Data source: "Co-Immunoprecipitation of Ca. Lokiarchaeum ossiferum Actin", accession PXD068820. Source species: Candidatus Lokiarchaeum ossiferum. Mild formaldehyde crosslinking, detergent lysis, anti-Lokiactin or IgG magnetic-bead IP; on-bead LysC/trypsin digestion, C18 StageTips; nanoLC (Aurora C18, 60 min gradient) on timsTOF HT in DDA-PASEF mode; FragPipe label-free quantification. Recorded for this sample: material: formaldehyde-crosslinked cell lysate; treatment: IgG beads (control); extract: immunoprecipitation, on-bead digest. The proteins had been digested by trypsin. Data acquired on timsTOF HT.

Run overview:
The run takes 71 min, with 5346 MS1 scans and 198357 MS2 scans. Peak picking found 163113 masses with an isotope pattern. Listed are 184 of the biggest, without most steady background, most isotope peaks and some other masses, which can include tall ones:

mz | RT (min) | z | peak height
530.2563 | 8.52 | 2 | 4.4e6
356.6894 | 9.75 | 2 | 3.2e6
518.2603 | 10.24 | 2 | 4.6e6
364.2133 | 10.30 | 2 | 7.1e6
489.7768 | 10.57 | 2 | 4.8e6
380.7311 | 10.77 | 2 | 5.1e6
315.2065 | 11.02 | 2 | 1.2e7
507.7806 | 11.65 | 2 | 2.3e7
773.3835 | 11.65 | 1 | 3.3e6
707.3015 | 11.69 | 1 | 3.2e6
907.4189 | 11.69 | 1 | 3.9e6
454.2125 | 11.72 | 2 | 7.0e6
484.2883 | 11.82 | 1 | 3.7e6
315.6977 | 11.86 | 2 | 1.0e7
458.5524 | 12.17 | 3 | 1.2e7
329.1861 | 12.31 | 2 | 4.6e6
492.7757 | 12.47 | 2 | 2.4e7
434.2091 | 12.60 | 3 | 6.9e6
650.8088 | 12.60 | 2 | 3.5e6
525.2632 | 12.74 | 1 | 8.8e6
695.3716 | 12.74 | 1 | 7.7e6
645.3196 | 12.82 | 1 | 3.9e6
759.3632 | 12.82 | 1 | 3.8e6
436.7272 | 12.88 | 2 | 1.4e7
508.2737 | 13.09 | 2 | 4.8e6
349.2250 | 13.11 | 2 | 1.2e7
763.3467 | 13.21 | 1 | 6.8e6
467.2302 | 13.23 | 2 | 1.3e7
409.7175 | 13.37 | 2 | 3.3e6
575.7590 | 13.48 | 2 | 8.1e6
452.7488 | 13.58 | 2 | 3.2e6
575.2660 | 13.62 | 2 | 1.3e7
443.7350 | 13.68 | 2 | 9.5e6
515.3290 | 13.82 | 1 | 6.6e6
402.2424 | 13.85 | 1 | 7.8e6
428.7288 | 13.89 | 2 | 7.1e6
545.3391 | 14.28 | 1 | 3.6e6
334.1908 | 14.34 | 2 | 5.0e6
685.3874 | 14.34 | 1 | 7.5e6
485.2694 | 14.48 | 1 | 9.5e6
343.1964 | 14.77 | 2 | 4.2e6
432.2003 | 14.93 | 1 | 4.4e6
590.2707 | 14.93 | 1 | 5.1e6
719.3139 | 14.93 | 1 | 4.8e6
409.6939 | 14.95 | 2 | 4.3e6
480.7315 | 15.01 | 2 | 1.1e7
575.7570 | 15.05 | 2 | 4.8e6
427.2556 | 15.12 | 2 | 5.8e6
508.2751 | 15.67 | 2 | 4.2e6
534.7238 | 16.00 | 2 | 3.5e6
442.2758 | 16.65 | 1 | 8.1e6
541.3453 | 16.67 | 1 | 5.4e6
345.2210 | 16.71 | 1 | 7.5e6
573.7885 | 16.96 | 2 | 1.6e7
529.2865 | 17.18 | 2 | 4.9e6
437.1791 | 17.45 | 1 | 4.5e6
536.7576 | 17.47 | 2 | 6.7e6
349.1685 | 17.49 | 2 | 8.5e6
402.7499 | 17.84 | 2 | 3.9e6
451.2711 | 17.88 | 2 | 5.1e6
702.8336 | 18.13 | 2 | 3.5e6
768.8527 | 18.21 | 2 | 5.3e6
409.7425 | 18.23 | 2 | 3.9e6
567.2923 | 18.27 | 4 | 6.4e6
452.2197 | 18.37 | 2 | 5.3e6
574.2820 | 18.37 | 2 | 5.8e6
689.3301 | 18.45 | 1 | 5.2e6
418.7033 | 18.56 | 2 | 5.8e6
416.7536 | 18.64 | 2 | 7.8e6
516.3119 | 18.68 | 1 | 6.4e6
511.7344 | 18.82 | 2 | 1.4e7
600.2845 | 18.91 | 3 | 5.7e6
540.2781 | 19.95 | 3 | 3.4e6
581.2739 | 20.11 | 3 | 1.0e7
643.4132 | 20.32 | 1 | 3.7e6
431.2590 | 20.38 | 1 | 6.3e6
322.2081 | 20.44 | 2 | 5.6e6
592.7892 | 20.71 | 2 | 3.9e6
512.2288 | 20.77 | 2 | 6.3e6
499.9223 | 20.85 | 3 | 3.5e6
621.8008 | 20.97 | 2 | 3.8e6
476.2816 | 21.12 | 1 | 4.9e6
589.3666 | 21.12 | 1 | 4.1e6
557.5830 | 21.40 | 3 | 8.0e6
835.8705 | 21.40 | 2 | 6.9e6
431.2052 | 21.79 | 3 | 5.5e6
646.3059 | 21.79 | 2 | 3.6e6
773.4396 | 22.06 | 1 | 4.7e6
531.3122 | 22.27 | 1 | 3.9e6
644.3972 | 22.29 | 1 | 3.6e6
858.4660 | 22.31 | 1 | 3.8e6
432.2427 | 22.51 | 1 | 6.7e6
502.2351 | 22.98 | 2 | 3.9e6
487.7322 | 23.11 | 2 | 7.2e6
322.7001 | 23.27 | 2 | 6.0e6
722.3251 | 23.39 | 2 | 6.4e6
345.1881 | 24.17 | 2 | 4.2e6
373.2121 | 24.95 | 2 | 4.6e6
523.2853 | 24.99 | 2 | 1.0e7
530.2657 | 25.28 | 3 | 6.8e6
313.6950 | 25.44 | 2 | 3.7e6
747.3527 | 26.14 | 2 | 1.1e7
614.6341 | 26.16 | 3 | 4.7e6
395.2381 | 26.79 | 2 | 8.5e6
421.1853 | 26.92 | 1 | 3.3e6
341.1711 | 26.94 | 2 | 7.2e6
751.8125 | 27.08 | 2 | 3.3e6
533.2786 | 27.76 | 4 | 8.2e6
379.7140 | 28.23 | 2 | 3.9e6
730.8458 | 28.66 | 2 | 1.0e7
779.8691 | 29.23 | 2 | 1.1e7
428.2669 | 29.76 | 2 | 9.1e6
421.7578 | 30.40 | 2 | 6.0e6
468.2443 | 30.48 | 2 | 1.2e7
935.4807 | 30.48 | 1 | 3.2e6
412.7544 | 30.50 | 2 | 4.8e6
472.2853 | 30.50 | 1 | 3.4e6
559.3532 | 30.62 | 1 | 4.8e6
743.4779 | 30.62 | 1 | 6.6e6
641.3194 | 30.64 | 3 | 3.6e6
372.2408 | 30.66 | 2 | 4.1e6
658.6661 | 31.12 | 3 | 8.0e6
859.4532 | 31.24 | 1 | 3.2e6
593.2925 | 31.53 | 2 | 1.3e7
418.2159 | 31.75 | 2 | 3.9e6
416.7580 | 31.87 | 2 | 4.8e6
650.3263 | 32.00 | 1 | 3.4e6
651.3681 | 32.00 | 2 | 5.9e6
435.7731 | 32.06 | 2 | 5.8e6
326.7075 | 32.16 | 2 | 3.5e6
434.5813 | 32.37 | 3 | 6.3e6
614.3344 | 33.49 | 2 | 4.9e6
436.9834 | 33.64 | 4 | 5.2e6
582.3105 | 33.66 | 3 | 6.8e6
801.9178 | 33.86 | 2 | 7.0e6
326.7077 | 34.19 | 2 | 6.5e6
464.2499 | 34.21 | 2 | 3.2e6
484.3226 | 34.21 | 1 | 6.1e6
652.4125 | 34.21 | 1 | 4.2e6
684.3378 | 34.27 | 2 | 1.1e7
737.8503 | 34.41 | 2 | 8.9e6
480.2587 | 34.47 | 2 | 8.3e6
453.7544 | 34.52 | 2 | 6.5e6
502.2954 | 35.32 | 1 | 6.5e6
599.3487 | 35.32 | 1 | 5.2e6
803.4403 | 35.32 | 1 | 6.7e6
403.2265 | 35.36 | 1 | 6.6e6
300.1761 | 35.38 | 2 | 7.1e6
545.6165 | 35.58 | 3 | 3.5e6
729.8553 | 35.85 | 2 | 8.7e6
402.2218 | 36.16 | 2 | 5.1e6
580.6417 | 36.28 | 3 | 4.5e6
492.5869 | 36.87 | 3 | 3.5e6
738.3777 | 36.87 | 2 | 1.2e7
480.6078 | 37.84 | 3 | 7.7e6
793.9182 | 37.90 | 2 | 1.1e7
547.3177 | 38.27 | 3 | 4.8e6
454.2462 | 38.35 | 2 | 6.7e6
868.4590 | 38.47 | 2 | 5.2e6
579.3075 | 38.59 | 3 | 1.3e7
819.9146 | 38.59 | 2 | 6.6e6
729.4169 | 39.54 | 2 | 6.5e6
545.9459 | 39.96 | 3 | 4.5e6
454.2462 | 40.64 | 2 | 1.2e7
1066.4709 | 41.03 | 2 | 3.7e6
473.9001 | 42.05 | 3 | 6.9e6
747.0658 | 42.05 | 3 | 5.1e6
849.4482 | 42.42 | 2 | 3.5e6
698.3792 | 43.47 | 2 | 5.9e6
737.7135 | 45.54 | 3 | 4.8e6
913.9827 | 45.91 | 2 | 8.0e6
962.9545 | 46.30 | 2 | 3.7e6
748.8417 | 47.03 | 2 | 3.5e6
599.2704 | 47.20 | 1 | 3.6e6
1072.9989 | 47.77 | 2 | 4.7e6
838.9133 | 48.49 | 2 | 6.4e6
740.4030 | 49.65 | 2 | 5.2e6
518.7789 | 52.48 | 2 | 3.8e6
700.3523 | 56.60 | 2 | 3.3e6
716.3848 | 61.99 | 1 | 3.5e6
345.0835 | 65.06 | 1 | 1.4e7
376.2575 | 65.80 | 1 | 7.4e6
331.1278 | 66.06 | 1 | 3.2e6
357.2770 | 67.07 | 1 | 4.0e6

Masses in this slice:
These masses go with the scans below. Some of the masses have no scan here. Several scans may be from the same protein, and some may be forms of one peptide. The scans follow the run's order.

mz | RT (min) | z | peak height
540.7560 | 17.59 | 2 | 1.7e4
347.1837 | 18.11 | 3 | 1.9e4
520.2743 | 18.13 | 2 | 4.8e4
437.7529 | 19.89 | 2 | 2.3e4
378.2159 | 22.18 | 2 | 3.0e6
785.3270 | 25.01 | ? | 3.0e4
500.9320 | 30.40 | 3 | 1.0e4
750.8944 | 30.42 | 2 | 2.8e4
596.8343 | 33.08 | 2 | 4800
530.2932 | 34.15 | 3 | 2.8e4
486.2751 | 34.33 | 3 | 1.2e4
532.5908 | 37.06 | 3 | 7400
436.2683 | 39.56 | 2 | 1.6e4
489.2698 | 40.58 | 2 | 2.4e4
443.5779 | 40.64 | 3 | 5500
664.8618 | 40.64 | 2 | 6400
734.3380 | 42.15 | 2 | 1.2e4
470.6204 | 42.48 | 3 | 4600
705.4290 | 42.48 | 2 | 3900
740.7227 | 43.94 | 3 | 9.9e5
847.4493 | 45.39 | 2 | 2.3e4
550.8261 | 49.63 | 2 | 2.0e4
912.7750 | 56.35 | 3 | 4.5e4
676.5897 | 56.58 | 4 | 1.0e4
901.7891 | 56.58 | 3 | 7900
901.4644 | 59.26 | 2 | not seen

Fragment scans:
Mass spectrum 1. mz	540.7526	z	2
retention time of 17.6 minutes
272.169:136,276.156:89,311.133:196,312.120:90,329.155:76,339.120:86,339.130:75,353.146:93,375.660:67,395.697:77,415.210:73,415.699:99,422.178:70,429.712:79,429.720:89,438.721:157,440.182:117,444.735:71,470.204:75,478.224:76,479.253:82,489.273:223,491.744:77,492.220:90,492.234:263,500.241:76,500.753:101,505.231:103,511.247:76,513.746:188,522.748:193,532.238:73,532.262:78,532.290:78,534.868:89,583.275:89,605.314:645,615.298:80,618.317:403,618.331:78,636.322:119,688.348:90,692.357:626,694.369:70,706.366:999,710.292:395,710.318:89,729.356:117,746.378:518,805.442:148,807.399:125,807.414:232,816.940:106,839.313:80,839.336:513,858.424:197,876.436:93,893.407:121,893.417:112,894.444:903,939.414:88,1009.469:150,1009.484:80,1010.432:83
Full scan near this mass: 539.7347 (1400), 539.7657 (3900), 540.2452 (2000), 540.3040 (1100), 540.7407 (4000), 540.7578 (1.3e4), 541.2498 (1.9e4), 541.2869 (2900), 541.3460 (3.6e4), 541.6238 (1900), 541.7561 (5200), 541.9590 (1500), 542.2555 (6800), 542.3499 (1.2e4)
Labelled peaks:
y2+ +EK	276.156
y4+ +TD	492.234
y5+ +L	605.314
y6+ +T	706.366
y7+ +T	807.414
y8+ +S	894.444
y9+ +D	1009.469
y9++	505.231
y6-H2O+	688.348
y7-NH3++	395.697
y8-H2O+	876.436
y8-H2O++	438.721
p-NH3++	532.238
Proposed sequence: ADSTTLTDEK, 99%
Source protein: Tubulin-like protein CetZ (NEF87_004370, A0ABY6HX27)

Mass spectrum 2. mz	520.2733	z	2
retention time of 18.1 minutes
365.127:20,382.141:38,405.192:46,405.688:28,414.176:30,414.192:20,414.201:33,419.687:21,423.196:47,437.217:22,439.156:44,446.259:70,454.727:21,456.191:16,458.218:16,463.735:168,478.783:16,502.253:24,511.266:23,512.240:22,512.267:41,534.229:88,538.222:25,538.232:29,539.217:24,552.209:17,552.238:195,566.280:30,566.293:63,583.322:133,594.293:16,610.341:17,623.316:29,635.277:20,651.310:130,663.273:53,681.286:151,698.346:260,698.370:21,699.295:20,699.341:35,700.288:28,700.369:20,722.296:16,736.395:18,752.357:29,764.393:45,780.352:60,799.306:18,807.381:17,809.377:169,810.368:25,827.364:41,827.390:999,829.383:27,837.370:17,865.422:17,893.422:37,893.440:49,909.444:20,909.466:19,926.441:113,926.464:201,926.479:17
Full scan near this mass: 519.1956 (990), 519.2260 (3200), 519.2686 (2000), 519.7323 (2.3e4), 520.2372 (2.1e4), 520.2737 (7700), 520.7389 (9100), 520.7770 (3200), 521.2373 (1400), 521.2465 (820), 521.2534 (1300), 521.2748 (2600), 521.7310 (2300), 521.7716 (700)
Labelled peaks:
y4+	446.259
y5+ +H	583.322
y6+ +D	698.346
y7+ +E	827.390
y7++	414.201
y8+ +V	926.464
y8++	463.735
b5+	594.293
b6+ +G	651.310
b7+ +I	764.393
b8+ +E	893.440
y5-NH3+	566.293
y7-H2O+	809.377
y7-NH3+	810.368
y7-H2O++	405.192
y7-NH3++	405.688
y8-NH3+	909.444
y8-H2O++	454.727
a6+	623.316
p-H2O++	511.266
int(HGIE)	437.217
int(EDHG)	439.156
Proposed sequence: LVEDHGIEK, 99%
Source protein: Pyruvate synthase subunit PorA (NEF87_002874, A0ABY6HVV1)

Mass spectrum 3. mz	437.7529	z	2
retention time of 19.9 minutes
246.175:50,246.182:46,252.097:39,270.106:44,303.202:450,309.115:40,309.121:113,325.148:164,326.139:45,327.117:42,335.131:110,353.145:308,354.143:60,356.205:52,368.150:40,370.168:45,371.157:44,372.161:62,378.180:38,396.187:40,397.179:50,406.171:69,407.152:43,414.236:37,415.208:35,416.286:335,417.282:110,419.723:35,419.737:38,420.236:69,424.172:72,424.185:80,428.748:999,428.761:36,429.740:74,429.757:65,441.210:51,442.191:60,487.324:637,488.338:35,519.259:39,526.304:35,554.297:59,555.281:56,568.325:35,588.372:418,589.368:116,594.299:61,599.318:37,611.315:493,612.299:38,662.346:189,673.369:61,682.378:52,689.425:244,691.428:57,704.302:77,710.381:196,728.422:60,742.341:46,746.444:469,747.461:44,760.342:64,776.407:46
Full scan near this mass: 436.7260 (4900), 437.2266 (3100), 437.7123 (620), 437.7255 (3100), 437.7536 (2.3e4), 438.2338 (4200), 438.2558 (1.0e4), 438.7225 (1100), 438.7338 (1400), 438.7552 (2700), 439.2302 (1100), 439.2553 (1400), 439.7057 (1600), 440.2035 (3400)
Labelled peaks:
y2+ +VK	246.182
y3+ +G	303.202
y4+ +I	416.286
y5+ +A	487.324
y6+ +T	588.372
y7+ +T	689.425
y8+ +G	746.444
b3-NH3+	270.106
b4-H2O+	370.168
b4-NH3+	371.157
b5-H2O+	441.210
b5-NH3+	442.191
b6-H2O+	554.297
b6-NH3+	555.281
b7-H2O+	611.315
b7-NH3+	612.299
b8-H2O+	710.381
p-H2O++	428.748
Proposed sequence: QGTTAIGVK, 99%
Source protein: Proteasome subunit alpha (NEF87_002554, A0ABY6HRY4)

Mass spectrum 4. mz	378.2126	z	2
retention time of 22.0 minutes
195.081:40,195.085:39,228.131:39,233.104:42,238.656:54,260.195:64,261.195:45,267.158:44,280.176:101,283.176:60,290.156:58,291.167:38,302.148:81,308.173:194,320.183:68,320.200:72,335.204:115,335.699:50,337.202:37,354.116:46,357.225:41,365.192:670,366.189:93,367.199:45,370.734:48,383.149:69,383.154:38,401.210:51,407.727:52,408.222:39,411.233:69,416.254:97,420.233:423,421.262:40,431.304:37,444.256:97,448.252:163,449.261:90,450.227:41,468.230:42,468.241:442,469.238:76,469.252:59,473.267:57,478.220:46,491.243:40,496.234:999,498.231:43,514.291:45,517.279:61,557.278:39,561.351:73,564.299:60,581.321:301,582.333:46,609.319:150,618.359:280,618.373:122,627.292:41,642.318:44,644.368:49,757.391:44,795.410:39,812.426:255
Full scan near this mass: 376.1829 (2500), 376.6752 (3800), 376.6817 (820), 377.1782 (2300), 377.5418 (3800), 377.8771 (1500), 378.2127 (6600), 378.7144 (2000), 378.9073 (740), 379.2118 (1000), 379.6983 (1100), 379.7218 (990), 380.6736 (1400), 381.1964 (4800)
Labelled peaks:
y2+ +IK	260.195
y4+ +GM	448.252
y5+ +I	561.351
y6+ +G	618.359
b2+ +HG	195.085
b3+ +I	308.173
b4+ +G	365.192
b5+ +M	496.234
b6+ +I	609.319
b3-H2O+	290.156
b5-H2O+	478.220
a3+	280.176
a6+	581.321
int(GIG)	228.131
Proposed sequence: HGIGMIK, 99%
Source protein: Pyruvate synthase subunit PorA (NEF87_002874, A0ABY6HVV1)

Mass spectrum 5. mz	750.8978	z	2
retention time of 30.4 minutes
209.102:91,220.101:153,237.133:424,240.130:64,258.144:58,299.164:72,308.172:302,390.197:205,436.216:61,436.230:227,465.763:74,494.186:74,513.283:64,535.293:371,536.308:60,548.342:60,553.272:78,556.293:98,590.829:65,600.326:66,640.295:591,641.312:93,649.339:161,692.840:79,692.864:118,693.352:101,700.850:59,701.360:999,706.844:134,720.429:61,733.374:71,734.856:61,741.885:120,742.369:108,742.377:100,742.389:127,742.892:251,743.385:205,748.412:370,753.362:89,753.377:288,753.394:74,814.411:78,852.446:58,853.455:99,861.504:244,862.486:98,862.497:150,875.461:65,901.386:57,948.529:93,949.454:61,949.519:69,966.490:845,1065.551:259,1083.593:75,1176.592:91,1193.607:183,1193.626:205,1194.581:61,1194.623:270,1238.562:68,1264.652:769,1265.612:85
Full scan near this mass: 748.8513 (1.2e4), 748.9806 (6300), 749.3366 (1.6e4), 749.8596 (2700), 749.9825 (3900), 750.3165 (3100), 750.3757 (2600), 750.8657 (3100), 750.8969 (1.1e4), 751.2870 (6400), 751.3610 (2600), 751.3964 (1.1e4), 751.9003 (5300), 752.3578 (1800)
Labelled peaks:
y3+ +NEK	390.197
y4+ +Y	553.272
y5+ +S	640.295
y6+ +L	753.377
y7+ +V	852.446
y8+ +N	966.490
y9+ +V	1065.551
y10+ +Q	1193.607
y11+ +A	1264.652
y12++ +H	701.360
b2+ +VH	237.133
b3+ +A	308.172
b4+ +Q	436.230
b5+ +V	535.293
b6+ +N	649.339
b7+ +V	748.412
b8+ +L	861.504
b9+ +S	948.529
b10++ +Y	556.293
y2-H2O+	258.144
y8-NH3+	949.454
y10-NH3+	1176.592
y12-NH3++	692.840
b9-H2O++	465.763
p-H2O++	741.885
p-NH3++	742.377
int(HA)	209.102
int(SYNE)	494.186
p-H2O++ isotope	742.389
Proposed sequence: VHAQVNVLSYNEK, 99%
Source protein: Proteasome subunit alpha (NEF87_002554, A0ABY6HRY4)

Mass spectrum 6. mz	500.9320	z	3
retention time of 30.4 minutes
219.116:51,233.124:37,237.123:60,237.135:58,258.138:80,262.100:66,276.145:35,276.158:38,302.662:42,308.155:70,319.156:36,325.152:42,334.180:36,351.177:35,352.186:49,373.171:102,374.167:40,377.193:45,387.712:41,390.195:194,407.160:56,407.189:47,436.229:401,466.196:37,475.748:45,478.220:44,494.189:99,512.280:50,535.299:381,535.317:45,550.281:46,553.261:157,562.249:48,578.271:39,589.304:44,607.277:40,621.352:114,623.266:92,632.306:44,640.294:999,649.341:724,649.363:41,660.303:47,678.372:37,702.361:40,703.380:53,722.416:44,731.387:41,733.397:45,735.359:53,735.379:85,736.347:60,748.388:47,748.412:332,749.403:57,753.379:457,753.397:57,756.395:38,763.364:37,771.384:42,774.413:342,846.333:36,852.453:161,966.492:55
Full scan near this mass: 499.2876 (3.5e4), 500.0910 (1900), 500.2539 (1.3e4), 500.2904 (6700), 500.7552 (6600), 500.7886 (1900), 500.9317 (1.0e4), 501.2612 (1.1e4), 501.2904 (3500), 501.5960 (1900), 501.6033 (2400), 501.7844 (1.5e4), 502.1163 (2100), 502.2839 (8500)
Same neutral mass as scan 5, in a different charge state and at about the same time. The peaks in common include scan 5's b6+, b7+, y3+, y4+, y5+, y6+, y7+ and y8+.
Labelled peaks:
y2+ +EK	276.158
y3+ +N	390.195
y4+ +Y	553.261
y5+ +S	640.294
y6+ +L	753.379
y6++	377.193
y7+ +V	852.453
y8+ +N	966.492
b2+ +VH	237.135
b4+ +AQ	436.229
b5+ +V	535.299
b6+ +N	649.341
b7+ +V	748.412
y3-NH3+	373.171
y5-NH3+	623.266
y6-H2O+	735.359
y6-NH3+	736.347
b6-NH3+	632.306
b7-NH3+	731.387
a6+	621.352
int(YNE)	407.160
int(SYNE)	494.189
Proposed sequence: VHAQVNVLSYNEK, 99%
Source protein: Proteasome subunit alpha (NEF87_002554, A0ABY6HRY4)

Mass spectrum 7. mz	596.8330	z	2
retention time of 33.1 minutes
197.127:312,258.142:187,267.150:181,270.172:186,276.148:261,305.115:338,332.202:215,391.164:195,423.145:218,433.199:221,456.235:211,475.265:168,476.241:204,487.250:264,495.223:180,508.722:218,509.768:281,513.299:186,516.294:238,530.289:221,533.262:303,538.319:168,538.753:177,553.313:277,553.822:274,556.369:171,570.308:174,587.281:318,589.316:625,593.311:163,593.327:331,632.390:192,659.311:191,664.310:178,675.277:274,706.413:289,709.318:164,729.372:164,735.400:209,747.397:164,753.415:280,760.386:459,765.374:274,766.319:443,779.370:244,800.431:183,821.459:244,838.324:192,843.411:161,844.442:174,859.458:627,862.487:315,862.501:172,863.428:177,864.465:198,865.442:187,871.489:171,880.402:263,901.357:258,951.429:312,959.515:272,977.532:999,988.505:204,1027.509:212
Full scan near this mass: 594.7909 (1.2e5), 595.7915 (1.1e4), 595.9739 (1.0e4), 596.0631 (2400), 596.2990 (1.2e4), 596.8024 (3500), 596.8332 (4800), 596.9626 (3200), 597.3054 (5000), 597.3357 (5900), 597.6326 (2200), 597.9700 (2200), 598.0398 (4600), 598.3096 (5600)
Labelled peaks:
y5+	593.327
y6+ +I	706.413
y8+ +GV	862.501
y9+ +D	977.532
y10++ +K	553.313
b5+	487.250
b7+ +IF	747.397
y2-H2O+	258.142
y9-H2O+	959.515
b8-H2O+	800.431
Proposed sequence: SKDGVIFAVEK, 99%
Source protein: Proteasome subunit alpha (NEF87_002554, A0ABY6HRY4)

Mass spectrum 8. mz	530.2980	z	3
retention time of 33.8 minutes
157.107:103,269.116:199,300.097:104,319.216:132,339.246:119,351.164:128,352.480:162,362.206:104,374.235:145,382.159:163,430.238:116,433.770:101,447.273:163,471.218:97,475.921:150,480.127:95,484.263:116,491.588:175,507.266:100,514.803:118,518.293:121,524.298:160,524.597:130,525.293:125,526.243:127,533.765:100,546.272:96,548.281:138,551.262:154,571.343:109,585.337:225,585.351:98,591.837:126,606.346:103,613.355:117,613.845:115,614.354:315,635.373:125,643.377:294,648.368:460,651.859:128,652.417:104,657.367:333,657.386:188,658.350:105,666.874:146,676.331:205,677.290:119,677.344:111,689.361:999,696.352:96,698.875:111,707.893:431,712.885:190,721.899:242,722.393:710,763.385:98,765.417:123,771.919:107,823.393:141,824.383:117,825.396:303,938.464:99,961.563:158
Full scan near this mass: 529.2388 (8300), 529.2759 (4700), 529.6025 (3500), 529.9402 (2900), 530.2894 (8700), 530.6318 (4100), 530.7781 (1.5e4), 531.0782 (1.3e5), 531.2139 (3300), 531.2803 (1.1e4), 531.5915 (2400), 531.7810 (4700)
Labelled peaks:
y6+	696.352
y7+ +E	825.396
y9++ +LQ	533.765
b2++ +RR	157.107
b7++	447.273
b9++ +YI	585.337
b10++ +G	613.845
b11++ +S	657.367
b12++ +E	721.899
y12-H2O++	707.893
b6-NH3++	374.235
b11-H2O++	648.368
b12-H2O++	712.885
p-H2O+++	524.298
Proposed sequence: RRLPLQEYIGSEK, 99%
Source protein: Proteasome subunit alpha (NEF87_002554, A0ABY6HRY4)

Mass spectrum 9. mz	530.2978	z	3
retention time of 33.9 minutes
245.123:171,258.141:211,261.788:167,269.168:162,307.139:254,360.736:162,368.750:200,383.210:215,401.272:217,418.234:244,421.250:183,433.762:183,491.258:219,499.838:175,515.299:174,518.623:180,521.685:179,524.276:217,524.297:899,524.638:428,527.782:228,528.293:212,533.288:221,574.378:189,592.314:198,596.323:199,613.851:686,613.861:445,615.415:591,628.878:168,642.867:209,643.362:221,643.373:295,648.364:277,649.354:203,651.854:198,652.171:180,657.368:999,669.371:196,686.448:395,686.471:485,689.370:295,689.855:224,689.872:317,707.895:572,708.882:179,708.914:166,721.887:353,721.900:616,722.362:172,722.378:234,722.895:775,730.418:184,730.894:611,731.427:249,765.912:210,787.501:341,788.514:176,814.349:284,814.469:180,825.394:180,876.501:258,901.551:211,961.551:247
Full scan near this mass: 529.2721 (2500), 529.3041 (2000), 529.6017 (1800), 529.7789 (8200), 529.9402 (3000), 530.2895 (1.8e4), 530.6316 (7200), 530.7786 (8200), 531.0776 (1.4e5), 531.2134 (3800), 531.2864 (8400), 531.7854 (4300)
Same precursor as scan 8 and at about the same time. Shared peaks include that scan's b10++, b11++, b12++ and y7+.
Labelled peaks:
y5+	533.288
y7+ +EY	825.394
b10++	613.851
b11++ +S	657.368
b12++ +E	721.887
y2-H2O+	258.141
b7-NH3+	876.501
b11-H2O++	648.364
p-H2O+++	524.297
Proposed sequence: RRLPLQEYIGSEK, 90%
Source protein: Proteasome subunit alpha (NEF87_002554, A0ABY6HRY4)

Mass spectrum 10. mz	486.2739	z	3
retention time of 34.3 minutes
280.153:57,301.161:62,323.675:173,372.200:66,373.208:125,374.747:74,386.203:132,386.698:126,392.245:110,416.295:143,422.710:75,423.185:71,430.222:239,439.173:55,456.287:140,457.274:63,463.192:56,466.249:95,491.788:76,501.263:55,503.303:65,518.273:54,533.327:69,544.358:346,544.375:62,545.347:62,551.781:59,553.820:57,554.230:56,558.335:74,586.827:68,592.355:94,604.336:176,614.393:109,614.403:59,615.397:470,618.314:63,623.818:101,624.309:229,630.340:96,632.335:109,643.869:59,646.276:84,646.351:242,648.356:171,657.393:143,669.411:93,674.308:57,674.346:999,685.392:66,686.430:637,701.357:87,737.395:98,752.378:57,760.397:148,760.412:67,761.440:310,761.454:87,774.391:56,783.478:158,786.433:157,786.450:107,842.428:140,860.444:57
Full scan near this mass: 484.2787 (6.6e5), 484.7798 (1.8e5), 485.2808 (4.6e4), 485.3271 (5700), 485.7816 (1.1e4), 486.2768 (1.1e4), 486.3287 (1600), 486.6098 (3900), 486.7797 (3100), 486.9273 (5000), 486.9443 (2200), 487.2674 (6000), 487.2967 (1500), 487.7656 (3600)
Labelled peaks:
y3+ +LRK	416.295
y4+ +Q	544.358
y5+ +A	615.397
y6+ +A	686.430
y7+ +P	783.478
y7++	392.245
y10++ +RPF	592.355
y11++ +W	685.392
b3+ +SWR	430.222
b5+ +PF	674.346
b6++ +P	386.203
b7+ +A	842.428
y6-NH3+	669.411
y8-NH3++	457.274
Proposed sequence: SWRPFPAAQLRK, 99%
Source protein: Pyruvate synthase subunit PorA (NEF87_002874, A0ABY6HVV1)

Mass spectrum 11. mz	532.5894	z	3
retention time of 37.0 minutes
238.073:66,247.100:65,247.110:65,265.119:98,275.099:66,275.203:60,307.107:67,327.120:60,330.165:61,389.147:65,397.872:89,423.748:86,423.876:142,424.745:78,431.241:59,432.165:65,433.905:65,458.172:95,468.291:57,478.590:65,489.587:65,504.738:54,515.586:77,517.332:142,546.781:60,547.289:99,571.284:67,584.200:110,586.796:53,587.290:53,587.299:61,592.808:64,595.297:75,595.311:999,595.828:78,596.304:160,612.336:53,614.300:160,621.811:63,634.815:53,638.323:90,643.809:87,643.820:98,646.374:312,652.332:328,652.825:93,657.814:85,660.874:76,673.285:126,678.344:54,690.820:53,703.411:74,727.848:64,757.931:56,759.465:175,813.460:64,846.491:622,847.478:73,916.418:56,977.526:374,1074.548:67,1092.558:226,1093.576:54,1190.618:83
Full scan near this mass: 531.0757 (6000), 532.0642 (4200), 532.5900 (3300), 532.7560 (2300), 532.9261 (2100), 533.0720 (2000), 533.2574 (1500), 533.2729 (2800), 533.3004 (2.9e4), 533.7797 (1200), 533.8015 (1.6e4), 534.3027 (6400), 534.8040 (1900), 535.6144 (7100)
Labelled peaks:
y2+ +KK	275.203
y4+ +EL	517.332
y5+ +E	646.374
y6+ +L	759.465
y7+ +S	846.491
y7++	423.748
y8+ +M	977.526
y9+ +D	1092.558
y9++	546.781
y10++ +P	595.311
y11++ +N	652.332
y9-H2O+	1074.548
y10-NH3++	586.796
y11-NH3++	643.820
b2-H2O+	275.099
b3-H2O+	389.147
a2+	265.119
int(SLE)	330.165
int(NPDM)	458.172
int(PDMSLE)	673.285
y10-NH3++ isotope	587.299
Proposed sequence: EYNPDMSLEELKK, 99%
Source protein: Proteasome subunit alpha (NEF87_002554, A0ABY6HRY4)

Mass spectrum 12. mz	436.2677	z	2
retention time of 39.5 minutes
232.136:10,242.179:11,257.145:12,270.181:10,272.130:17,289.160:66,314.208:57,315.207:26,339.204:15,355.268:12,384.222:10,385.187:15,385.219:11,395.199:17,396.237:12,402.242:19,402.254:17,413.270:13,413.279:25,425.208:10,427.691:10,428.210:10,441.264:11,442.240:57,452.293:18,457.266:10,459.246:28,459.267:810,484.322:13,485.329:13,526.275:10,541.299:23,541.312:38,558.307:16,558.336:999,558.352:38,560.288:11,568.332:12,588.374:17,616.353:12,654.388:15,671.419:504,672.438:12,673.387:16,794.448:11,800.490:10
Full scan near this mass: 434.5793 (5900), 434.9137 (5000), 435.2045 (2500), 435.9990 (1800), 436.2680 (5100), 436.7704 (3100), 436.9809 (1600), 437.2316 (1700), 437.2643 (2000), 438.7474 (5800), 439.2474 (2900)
Labelled peaks:
y2+ +GR	232.136
y3+ +G	289.160
y4+ +L	402.242
y5+ +G	459.267
y6+ +V	558.336
y7+ +I	671.419
b3+ +SLI	314.208
b4+ +V	413.279
y4-NH3+	385.219
y5-NH3+	442.240
y6-NH3+	541.312
y7-NH3+	654.388
b5-H2O+	452.293
int(IVG)	270.181
Proposed sequence: SLIVGLGGR, 99%
Source protein: Pyruvate synthase subunit PorA (NEF87_002874, A0ABY6HVV1)

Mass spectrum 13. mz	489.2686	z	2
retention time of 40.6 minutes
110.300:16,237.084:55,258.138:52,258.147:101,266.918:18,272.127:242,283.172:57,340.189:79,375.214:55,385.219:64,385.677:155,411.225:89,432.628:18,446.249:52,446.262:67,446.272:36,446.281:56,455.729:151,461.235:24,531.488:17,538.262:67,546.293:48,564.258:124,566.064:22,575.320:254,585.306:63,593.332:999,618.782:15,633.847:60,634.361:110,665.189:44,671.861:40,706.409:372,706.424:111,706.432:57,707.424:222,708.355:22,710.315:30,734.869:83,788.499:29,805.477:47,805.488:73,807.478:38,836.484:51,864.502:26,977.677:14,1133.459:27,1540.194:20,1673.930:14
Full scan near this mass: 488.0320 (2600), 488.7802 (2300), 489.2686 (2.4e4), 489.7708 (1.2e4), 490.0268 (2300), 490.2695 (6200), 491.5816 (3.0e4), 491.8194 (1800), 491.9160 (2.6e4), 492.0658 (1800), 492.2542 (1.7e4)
Compared with scan 7, the neutral mass is about 215.13 Da lighter. Shared peaks include scan 7's y5+ and y6+. Moved by the same mass: scan 7's b5+ to 272.127 (b3+ here).
Labelled peaks:
y4+	446.262
y5+ +F	593.332
y6+ +I	706.409
y7+ +V	805.477
b3+ +DGV	272.127
y2-H2O+	258.147
y5-H2O+	575.320
b6-H2O+	585.306
Proposed sequence: DGVIFAVEK, 95%
Source protein: Proteasome subunit alpha (NEF87_002554, A0ABY6HRY4)

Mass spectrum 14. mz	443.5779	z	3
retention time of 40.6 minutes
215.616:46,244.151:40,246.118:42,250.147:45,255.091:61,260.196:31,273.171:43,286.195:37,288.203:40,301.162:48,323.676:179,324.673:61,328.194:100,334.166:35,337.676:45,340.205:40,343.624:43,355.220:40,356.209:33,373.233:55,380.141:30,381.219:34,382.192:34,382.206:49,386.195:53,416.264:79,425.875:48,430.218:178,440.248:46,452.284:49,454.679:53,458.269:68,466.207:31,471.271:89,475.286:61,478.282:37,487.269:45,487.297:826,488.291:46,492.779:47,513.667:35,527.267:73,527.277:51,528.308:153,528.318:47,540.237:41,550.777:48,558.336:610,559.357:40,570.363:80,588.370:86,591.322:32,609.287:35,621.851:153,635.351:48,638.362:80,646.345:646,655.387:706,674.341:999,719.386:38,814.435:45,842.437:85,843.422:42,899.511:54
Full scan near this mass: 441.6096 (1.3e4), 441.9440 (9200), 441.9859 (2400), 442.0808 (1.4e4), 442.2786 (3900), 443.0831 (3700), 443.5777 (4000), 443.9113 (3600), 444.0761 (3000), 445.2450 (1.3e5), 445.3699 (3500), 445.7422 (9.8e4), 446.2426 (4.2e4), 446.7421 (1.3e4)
Against scan 10, the neutral mass is about 128.09 Da lighter. Shared peaks include scan 10's b3+, b5+, b6++ and b7+. Shifted by that mass: scan 10's y3+ to 288.203 (y2+ here), y4+ to 416.264 (y3+ here), y5+ to 487.297 (y4+ here), y6+ to 558.336 (y5+ here), y7+ to 655.387 (y6+ here).
Labelled peaks:
y2+ +LR	288.203
y3+ +Q	416.264
y4+ +A	487.297
y4++	244.151
y5+ +A	558.336
y6+ +P	655.387
y6++	328.194
y8+ +PF	899.511
y9++ +R	528.308
b3+ +SWR	430.218
b3++	215.616
b4+ +P	527.277
b5+ +F	674.341
b5++	337.676
b6++ +P	386.195
b7+ +A	842.437
y6-NH3+	638.362
a5+	646.345
a7+	814.435
Proposed sequence: SWRPFPAAQLR, 99%
Source protein: Pyruvate synthase subunit PorA (NEF87_002874, A0ABY6HVV1)

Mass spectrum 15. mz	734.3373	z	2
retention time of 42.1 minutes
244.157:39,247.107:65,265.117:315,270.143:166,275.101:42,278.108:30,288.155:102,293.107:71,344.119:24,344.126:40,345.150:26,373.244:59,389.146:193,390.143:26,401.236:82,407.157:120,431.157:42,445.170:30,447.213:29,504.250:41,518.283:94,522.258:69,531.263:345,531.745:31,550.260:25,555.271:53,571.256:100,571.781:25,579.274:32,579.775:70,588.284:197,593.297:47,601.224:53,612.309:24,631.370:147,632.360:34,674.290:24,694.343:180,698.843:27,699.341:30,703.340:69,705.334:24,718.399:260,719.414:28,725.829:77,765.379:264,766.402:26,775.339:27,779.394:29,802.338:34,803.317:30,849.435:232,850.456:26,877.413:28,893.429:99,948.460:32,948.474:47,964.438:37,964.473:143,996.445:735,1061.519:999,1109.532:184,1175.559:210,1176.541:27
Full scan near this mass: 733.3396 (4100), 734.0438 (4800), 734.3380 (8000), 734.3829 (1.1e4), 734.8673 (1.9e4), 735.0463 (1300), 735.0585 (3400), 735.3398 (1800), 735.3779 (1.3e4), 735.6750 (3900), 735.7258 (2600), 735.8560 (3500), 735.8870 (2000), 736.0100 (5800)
Relative to scan 11, this peptide measures about 128.09 Da lighter. Shifted by that mass: scan 11's y5+ to 518.283 (y4+ here), y6+ to 631.370 (y5+ here), y7+ to 718.399 (y6+ here), y8+ to 849.435 (y7+ here), y9+ to 964.473 (y8+ here).
Labelled peaks:
y4+	518.283
y5+ +L	631.370
y6+ +S	718.399
y7+ +M	849.435
y8+ +D	964.473
y9+ +P	1061.519
y9++	531.263
y10+ +N	1175.559
y10++	588.284
b3+ +EYN	407.157
y9-H2O++	522.258
y10-H2O++	579.274
y10-NH3++	579.775
b2-H2O+	275.101
b3-H2O+	389.146
b5-H2O+	601.224
a2+	265.117
p-NH3++	725.829
int(PDM)	344.126
int(PDMS)	431.157
Proposed sequence: EYNPDMSLEELK, 99%
Source protein: Proteasome subunit alpha (NEF87_002554, A0ABY6HRY4)

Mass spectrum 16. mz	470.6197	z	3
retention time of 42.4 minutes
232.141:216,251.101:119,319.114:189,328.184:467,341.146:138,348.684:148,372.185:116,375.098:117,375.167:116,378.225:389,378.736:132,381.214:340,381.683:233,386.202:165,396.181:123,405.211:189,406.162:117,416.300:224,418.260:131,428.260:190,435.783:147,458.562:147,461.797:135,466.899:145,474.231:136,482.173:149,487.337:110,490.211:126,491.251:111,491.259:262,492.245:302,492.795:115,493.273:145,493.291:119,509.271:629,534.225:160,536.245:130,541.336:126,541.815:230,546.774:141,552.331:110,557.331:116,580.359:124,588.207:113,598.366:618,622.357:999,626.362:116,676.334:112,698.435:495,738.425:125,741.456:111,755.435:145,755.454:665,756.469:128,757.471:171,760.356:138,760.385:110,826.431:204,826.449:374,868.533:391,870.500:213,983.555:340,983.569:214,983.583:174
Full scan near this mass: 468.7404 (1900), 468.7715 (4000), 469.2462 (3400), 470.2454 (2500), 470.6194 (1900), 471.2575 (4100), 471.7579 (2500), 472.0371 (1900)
Labelled peaks:
y3+ +IRK	416.300
y4+ +A	487.337
y6+ +PN	698.435
y7+ +G	755.454
y8+ +L	868.533
y9+ +D	983.569
y10++ +V	541.815
y11++ +L	598.366
y7-NH3+	738.425
int(PNAIR)	552.331
Proposed sequence: TILVDLGPNAIRK, 99%
Source protein: Tubulin-like protein CetZ (NEF87_004370, A0ABY6HX27)

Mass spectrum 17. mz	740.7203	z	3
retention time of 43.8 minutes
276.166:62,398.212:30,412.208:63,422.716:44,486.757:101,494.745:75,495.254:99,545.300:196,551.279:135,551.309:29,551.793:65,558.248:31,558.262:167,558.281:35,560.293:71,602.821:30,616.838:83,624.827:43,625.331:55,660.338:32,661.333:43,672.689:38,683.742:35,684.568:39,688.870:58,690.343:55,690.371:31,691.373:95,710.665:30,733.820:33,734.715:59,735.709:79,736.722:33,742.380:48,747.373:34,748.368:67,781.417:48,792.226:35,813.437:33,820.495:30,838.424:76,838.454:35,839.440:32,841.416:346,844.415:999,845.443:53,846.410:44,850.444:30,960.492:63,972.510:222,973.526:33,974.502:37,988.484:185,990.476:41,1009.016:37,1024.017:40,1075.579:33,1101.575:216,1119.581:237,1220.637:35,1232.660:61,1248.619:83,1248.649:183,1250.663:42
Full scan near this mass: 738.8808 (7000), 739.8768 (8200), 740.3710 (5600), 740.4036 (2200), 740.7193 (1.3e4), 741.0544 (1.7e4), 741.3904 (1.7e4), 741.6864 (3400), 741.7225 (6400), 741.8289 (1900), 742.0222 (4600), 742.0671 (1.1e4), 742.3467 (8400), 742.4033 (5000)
Labelled peaks: none made
Proposed sequence: no confident match

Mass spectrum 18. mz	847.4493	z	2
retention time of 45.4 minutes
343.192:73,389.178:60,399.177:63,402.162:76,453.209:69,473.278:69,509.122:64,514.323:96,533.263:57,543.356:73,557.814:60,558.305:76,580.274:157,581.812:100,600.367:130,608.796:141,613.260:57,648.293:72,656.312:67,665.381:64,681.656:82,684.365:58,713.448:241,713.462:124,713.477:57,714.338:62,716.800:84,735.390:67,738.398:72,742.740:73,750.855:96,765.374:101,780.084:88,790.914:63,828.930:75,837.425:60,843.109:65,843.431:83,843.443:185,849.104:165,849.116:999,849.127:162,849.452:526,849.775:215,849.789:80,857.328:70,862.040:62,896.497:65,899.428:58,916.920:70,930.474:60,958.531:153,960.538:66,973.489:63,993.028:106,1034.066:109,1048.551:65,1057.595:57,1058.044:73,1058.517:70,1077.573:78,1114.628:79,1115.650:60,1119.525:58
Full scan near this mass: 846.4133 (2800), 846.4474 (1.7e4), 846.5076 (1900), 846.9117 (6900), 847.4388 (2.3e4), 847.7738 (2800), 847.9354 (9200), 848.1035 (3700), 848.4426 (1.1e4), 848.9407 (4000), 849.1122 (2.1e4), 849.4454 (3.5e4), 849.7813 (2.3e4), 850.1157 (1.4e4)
Labelled peaks:
y5+	533.263
y10+	958.531
y11+ +V	1057.595
y12+ +G	1114.628
y12++	557.814
y16++	790.914
b5+	580.274
b11+	1048.551
Proposed sequence: IDDHVGVAIAGLTADAR, 90%
Source protein: Proteasome subunit alpha (NEF87_002554, A0ABY6HRY4)

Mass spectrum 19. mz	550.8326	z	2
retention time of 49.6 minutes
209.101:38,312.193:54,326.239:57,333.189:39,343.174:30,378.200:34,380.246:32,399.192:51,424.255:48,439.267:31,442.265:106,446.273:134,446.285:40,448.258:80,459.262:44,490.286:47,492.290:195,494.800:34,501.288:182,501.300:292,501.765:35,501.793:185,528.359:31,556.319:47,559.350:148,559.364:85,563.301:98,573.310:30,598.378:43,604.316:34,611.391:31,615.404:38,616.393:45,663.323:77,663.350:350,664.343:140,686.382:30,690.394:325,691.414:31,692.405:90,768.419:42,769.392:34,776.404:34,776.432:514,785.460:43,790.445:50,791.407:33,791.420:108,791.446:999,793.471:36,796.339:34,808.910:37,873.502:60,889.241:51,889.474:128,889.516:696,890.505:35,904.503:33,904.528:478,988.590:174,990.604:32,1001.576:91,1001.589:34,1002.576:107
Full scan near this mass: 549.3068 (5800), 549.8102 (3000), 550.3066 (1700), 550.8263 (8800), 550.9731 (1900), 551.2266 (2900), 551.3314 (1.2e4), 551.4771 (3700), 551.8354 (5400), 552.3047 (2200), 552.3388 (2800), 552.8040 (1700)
Labelled peaks:
y3+ +SAR	333.189
y4+ +I	446.273
y5+ +L	559.350
y6+ +M	690.394
y7+ +T	791.446
y8+ +L	904.528
y9+ +P	1001.576
y9++	501.288
y9-H2O++	492.290
int(PLT)	312.193
int(LTML)	459.262
int(PLTML)	556.319
y9++ isotope	501.793
y9+ isotope	1002.576
Proposed sequence: VPLTMLISAR, 99%
Source protein: Pyruvate synthase subunit PorA (NEF87_002874, A0ABY6HVV1)
Likely interfering peptide: IVIITNIMGK [z=2] - y4+ 448.258, y6+ 663.350, y7+ 776.432, y8+ 889.516, y9+ 988.590

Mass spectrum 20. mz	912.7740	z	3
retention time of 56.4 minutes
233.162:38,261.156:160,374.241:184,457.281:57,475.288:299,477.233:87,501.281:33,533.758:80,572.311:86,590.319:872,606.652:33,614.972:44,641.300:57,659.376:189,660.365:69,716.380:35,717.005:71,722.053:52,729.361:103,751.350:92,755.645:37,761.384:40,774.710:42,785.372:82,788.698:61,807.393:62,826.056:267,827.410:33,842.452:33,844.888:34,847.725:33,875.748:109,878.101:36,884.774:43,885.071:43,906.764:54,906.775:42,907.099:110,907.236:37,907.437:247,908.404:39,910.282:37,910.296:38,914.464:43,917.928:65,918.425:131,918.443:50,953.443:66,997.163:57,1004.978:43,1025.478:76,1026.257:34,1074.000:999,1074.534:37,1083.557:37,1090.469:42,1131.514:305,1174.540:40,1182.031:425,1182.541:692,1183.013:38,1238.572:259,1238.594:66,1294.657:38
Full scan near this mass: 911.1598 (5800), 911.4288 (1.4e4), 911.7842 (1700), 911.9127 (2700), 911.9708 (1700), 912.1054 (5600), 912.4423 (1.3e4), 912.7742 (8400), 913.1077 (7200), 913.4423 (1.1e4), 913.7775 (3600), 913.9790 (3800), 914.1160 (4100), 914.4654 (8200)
Labelled peaks:
y5+	501.281
y8+ +GNG	729.361
y9+ +I	842.452
y13++	641.300
y15++ +GY	751.350
y17++ +FW	917.928
y18++ +A	953.443
y20++ +SG	1025.478
y21++ +P	1074.000
y22++ +D	1131.514
y23++ +T	1182.031
y24++ +L	1238.572
y24+++	826.056
b2+ +LF	261.156
b3+ +L	374.241
b4+ +T	475.288
b5+ +D	590.319
b4-H2O+	457.281
b5-H2O+	572.311
a2+	233.162
p-H2O+++	906.764
p-NH3+++	907.099
int(FLTD)	477.233
p-NH3+++ isotope	907.437
y17++ isotope	918.425
y23++ isotope	1182.541
Proposed sequence: LFLTDPSGAFWGYHAC(+57.02)AIGNGSPAAR, 90%
Source protein: Proteasome subunit alpha (NEF87_002554, A0ABY6HRY4)

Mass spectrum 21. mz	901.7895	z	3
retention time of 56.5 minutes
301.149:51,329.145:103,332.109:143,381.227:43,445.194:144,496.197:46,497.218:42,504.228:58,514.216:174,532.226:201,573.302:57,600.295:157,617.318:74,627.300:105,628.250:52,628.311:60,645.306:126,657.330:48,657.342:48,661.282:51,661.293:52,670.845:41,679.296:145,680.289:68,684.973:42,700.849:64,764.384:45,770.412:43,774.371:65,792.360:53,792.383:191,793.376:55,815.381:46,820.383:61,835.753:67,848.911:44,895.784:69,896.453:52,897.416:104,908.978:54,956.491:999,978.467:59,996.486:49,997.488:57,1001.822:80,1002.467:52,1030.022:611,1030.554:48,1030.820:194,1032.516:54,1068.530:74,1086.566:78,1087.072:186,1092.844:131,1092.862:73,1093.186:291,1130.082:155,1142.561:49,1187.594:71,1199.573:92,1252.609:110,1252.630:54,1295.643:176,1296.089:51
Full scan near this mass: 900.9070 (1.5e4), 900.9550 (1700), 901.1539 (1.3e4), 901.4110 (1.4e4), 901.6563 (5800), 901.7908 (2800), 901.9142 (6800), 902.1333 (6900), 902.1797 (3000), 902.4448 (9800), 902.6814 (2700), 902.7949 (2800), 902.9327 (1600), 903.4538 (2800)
Labelled peaks:
y6+	657.330
y7+ +I	770.412
y17++	956.491
y18++ +F	1030.022
y19++ +L	1086.566
y20++ +S	1130.082
y21++ +D	1187.594
y23++ +SE	1295.643
b4+	445.194
b5+ +S	532.226
b6+ +L	645.306
b7+ +F	792.383
b5-H2O+	514.216
b6-H2O+	627.300
b7-H2O+	774.371
a5+	504.228
a6+	617.318
a7+	764.384
p-H2O+++	895.784
int(SED)	332.109
int(PTQFV)	573.302
y19++ isotope	1087.072
Proposed sequence: ISEDSLFPTQFVHDGFIISHSAQK, 90%
Source protein: Pyruvate synthase subunit PorA (NEF87_002874, A0ABY6HVV1)

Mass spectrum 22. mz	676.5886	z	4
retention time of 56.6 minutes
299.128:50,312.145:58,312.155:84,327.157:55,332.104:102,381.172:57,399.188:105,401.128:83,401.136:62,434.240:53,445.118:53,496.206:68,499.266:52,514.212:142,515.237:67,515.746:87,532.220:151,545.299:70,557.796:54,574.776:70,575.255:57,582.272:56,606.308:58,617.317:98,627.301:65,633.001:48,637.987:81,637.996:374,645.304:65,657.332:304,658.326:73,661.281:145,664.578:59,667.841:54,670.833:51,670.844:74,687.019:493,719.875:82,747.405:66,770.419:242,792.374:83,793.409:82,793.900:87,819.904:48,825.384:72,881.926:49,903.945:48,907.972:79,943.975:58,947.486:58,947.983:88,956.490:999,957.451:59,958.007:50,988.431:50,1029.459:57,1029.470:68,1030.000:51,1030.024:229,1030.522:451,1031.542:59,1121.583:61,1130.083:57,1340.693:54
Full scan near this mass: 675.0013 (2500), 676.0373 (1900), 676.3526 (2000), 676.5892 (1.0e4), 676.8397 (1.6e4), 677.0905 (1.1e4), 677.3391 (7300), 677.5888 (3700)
The same neutral mass as scan 21, in a different charge state and at about the same time. Recurring here: scan 21's b5+, b6+, b7+, y6+, y7+, y17++, y18++ and y20++.
Labelled peaks:
y6+	657.332
y7+ +I	770.419
y13++	719.875
y14++ +F	793.409
y16++ +TQ	907.972
y17++ +P	956.490
y17+++	637.996
y18++ +F	1030.024
y18+++	687.019
y20++ +SL	1130.083
b5+	532.220
b6+ +L	645.304
b7+ +F	792.374
y17-H2O++	947.486
y17-NH3++	947.983
b3-H2O+	312.155
b5-H2O+	514.212
b6-H2O+	627.301
a6+	617.317
y18++ isotope	1030.522
Proposed sequence: ISEDSLFPTQFVHDGFIISHSAQK, 90%
Source protein: Pyruvate synthase subunit PorA (NEF87_002874, A0ABY6HVV1)

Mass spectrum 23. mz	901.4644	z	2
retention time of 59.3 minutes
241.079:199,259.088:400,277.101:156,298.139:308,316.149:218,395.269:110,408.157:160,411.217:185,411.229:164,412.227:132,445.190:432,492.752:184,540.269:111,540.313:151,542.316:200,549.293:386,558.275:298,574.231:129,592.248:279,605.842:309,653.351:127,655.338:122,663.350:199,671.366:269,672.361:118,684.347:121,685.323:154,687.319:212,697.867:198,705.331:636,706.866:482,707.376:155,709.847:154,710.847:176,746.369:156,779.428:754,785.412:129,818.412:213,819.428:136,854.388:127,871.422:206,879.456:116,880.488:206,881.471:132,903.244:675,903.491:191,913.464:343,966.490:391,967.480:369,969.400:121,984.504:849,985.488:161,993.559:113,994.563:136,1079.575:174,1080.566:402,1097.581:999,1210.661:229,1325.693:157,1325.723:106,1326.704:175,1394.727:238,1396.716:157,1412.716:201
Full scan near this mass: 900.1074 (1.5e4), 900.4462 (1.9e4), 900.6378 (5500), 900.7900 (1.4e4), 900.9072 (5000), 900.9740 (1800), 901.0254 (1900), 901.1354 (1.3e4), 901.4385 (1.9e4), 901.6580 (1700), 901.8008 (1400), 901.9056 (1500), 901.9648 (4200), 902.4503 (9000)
Labelled peaks:
y2+ +EE	277.101
y5+ +DSL	592.248
y6+ +L	705.331
y7+ +L	818.412
b5+	542.316
b6+ +E	671.366
b7+ +N	785.412
b8+ +Q	913.464
b9+ +A	984.504
b10+ +L	1097.581
b11+ +L	1210.661
b12+ +D	1325.693
b13+ +S	1412.716
y2-H2O+	259.088
y5-H2O+	574.231
y6-H2O+	687.319
b4-H2O+	395.269
b6-H2O+	653.351
b9-H2O+	966.490
b9-NH3+	967.480
b10-H2O+	1079.575
b10-NH3+	1080.566
b13-H2O+	1394.727
int(SVE-H2O)	298.139
int(SVE)	316.149
int(SVEE)	445.190
b12+ isotope	1326.704
Proposed sequence: LLSVEENQALLDSLEE, 99%
Source protein: Proteasome subunit alpha (NEF87_002554, A0ABY6HRY4)

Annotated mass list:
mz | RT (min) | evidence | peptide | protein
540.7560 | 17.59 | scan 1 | ADSTTLTDEK | Tubulin-like protein CetZ (A0ABY6HX27)
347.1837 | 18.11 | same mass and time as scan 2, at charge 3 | LVEDHGIEK | Pyruvate synthase subunit PorA (A0ABY6HVV1)
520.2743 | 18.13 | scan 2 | LVEDHGIEK | Pyruvate synthase subunit PorA (A0ABY6HVV1)
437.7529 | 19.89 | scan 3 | QGTTAIGVK | Proteasome subunit alpha (A0ABY6HRY4)
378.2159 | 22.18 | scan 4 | HGIGMIK | Pyruvate synthase subunit PorA (A0ABY6HVV1)
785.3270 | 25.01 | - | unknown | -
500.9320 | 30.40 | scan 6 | VHAQVNVLSYNEK | Proteasome subunit alpha (A0ABY6HRY4)
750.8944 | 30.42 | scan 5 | VHAQVNVLSYNEK | Proteasome subunit alpha (A0ABY6HRY4)
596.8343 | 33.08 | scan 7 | SKDGVIFAVEK | Proteasome subunit alpha (A0ABY6HRY4)
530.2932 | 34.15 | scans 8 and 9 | RRLPLQEYIGSEK | Proteasome subunit alpha (A0ABY6HRY4)
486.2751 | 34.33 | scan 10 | SWRPFPAAQLRK | Pyruvate synthase subunit PorA (A0ABY6HVV1)
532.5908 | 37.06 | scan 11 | EYNPDMSLEELKK | Proteasome subunit alpha (A0ABY6HRY4)
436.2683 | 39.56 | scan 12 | SLIVGLGGR | Pyruvate synthase subunit PorA (A0ABY6HVV1)
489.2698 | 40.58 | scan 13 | DGVIFAVEK | Proteasome subunit alpha (A0ABY6HRY4)
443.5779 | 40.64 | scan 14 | SWRPFPAAQLR | Pyruvate synthase subunit PorA (A0ABY6HVV1)
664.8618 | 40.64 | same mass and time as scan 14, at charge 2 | SWRPFPAAQLR | Pyruvate synthase subunit PorA (A0ABY6HVV1)
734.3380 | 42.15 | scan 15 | EYNPDMSLEELK | Proteasome subunit alpha (A0ABY6HRY4)
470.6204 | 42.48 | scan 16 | TILVDLGPNAIRK | Tubulin-like protein CetZ (A0ABY6HX27)
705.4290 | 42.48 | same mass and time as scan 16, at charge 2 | TILVDLGPNAIRK | Tubulin-like protein CetZ (A0ABY6HX27)
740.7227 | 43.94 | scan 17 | unknown | -
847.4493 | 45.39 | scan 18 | IDDHVGVAIAGLTADAR | Proteasome subunit alpha (A0ABY6HRY4)
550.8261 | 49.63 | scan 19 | VPLTMLISAR | Pyruvate synthase subunit PorA (A0ABY6HVV1)
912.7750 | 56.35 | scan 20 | LFLTDPSGAFWGYHAC(+57.02)AIGNGSPAAR | Proteasome subunit alpha (A0ABY6HRY4)
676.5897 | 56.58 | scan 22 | ISEDSLFPTQFVHDGFIISHSAQK | Pyruvate synthase subunit PorA (A0ABY6HVV1)
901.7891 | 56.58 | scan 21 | ISEDSLFPTQFVHDGFIISHSAQK | Pyruvate synthase subunit PorA (A0ABY6HVV1)
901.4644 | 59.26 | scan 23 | LLSVEENQALLDSLEE | Proteasome subunit alpha (A0ABY6HRY4)

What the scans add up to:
- Scans 1 and 16: 2 peptides of Tubulin-like protein CetZ (NEF87_004370, A0ABY6HX27). These scans cover residues 61-73 and 347-356 of its 423 residues.
- Scans 2, 4, 10, 12, 14, 19, 21 and 22: 7 peptides of Pyruvate synthase subunit PorA (NEF87_002874, A0ABY6HVV1). These scans cover residues 114-123, 166-189, 294-300, 303-323 and 357-365 of its 407 residues.
- Scans 3, 5, 6, 7, 8, 9, 11, 13, 15, 18, 20 and 23: 10 peptides of Proteasome subunit alpha (NEF87_002554, A0ABY6HRY4). These scans cover residues 28-60, 64-80, 88-100, 143-168, 174-186 and 219-234 of its 234 residues.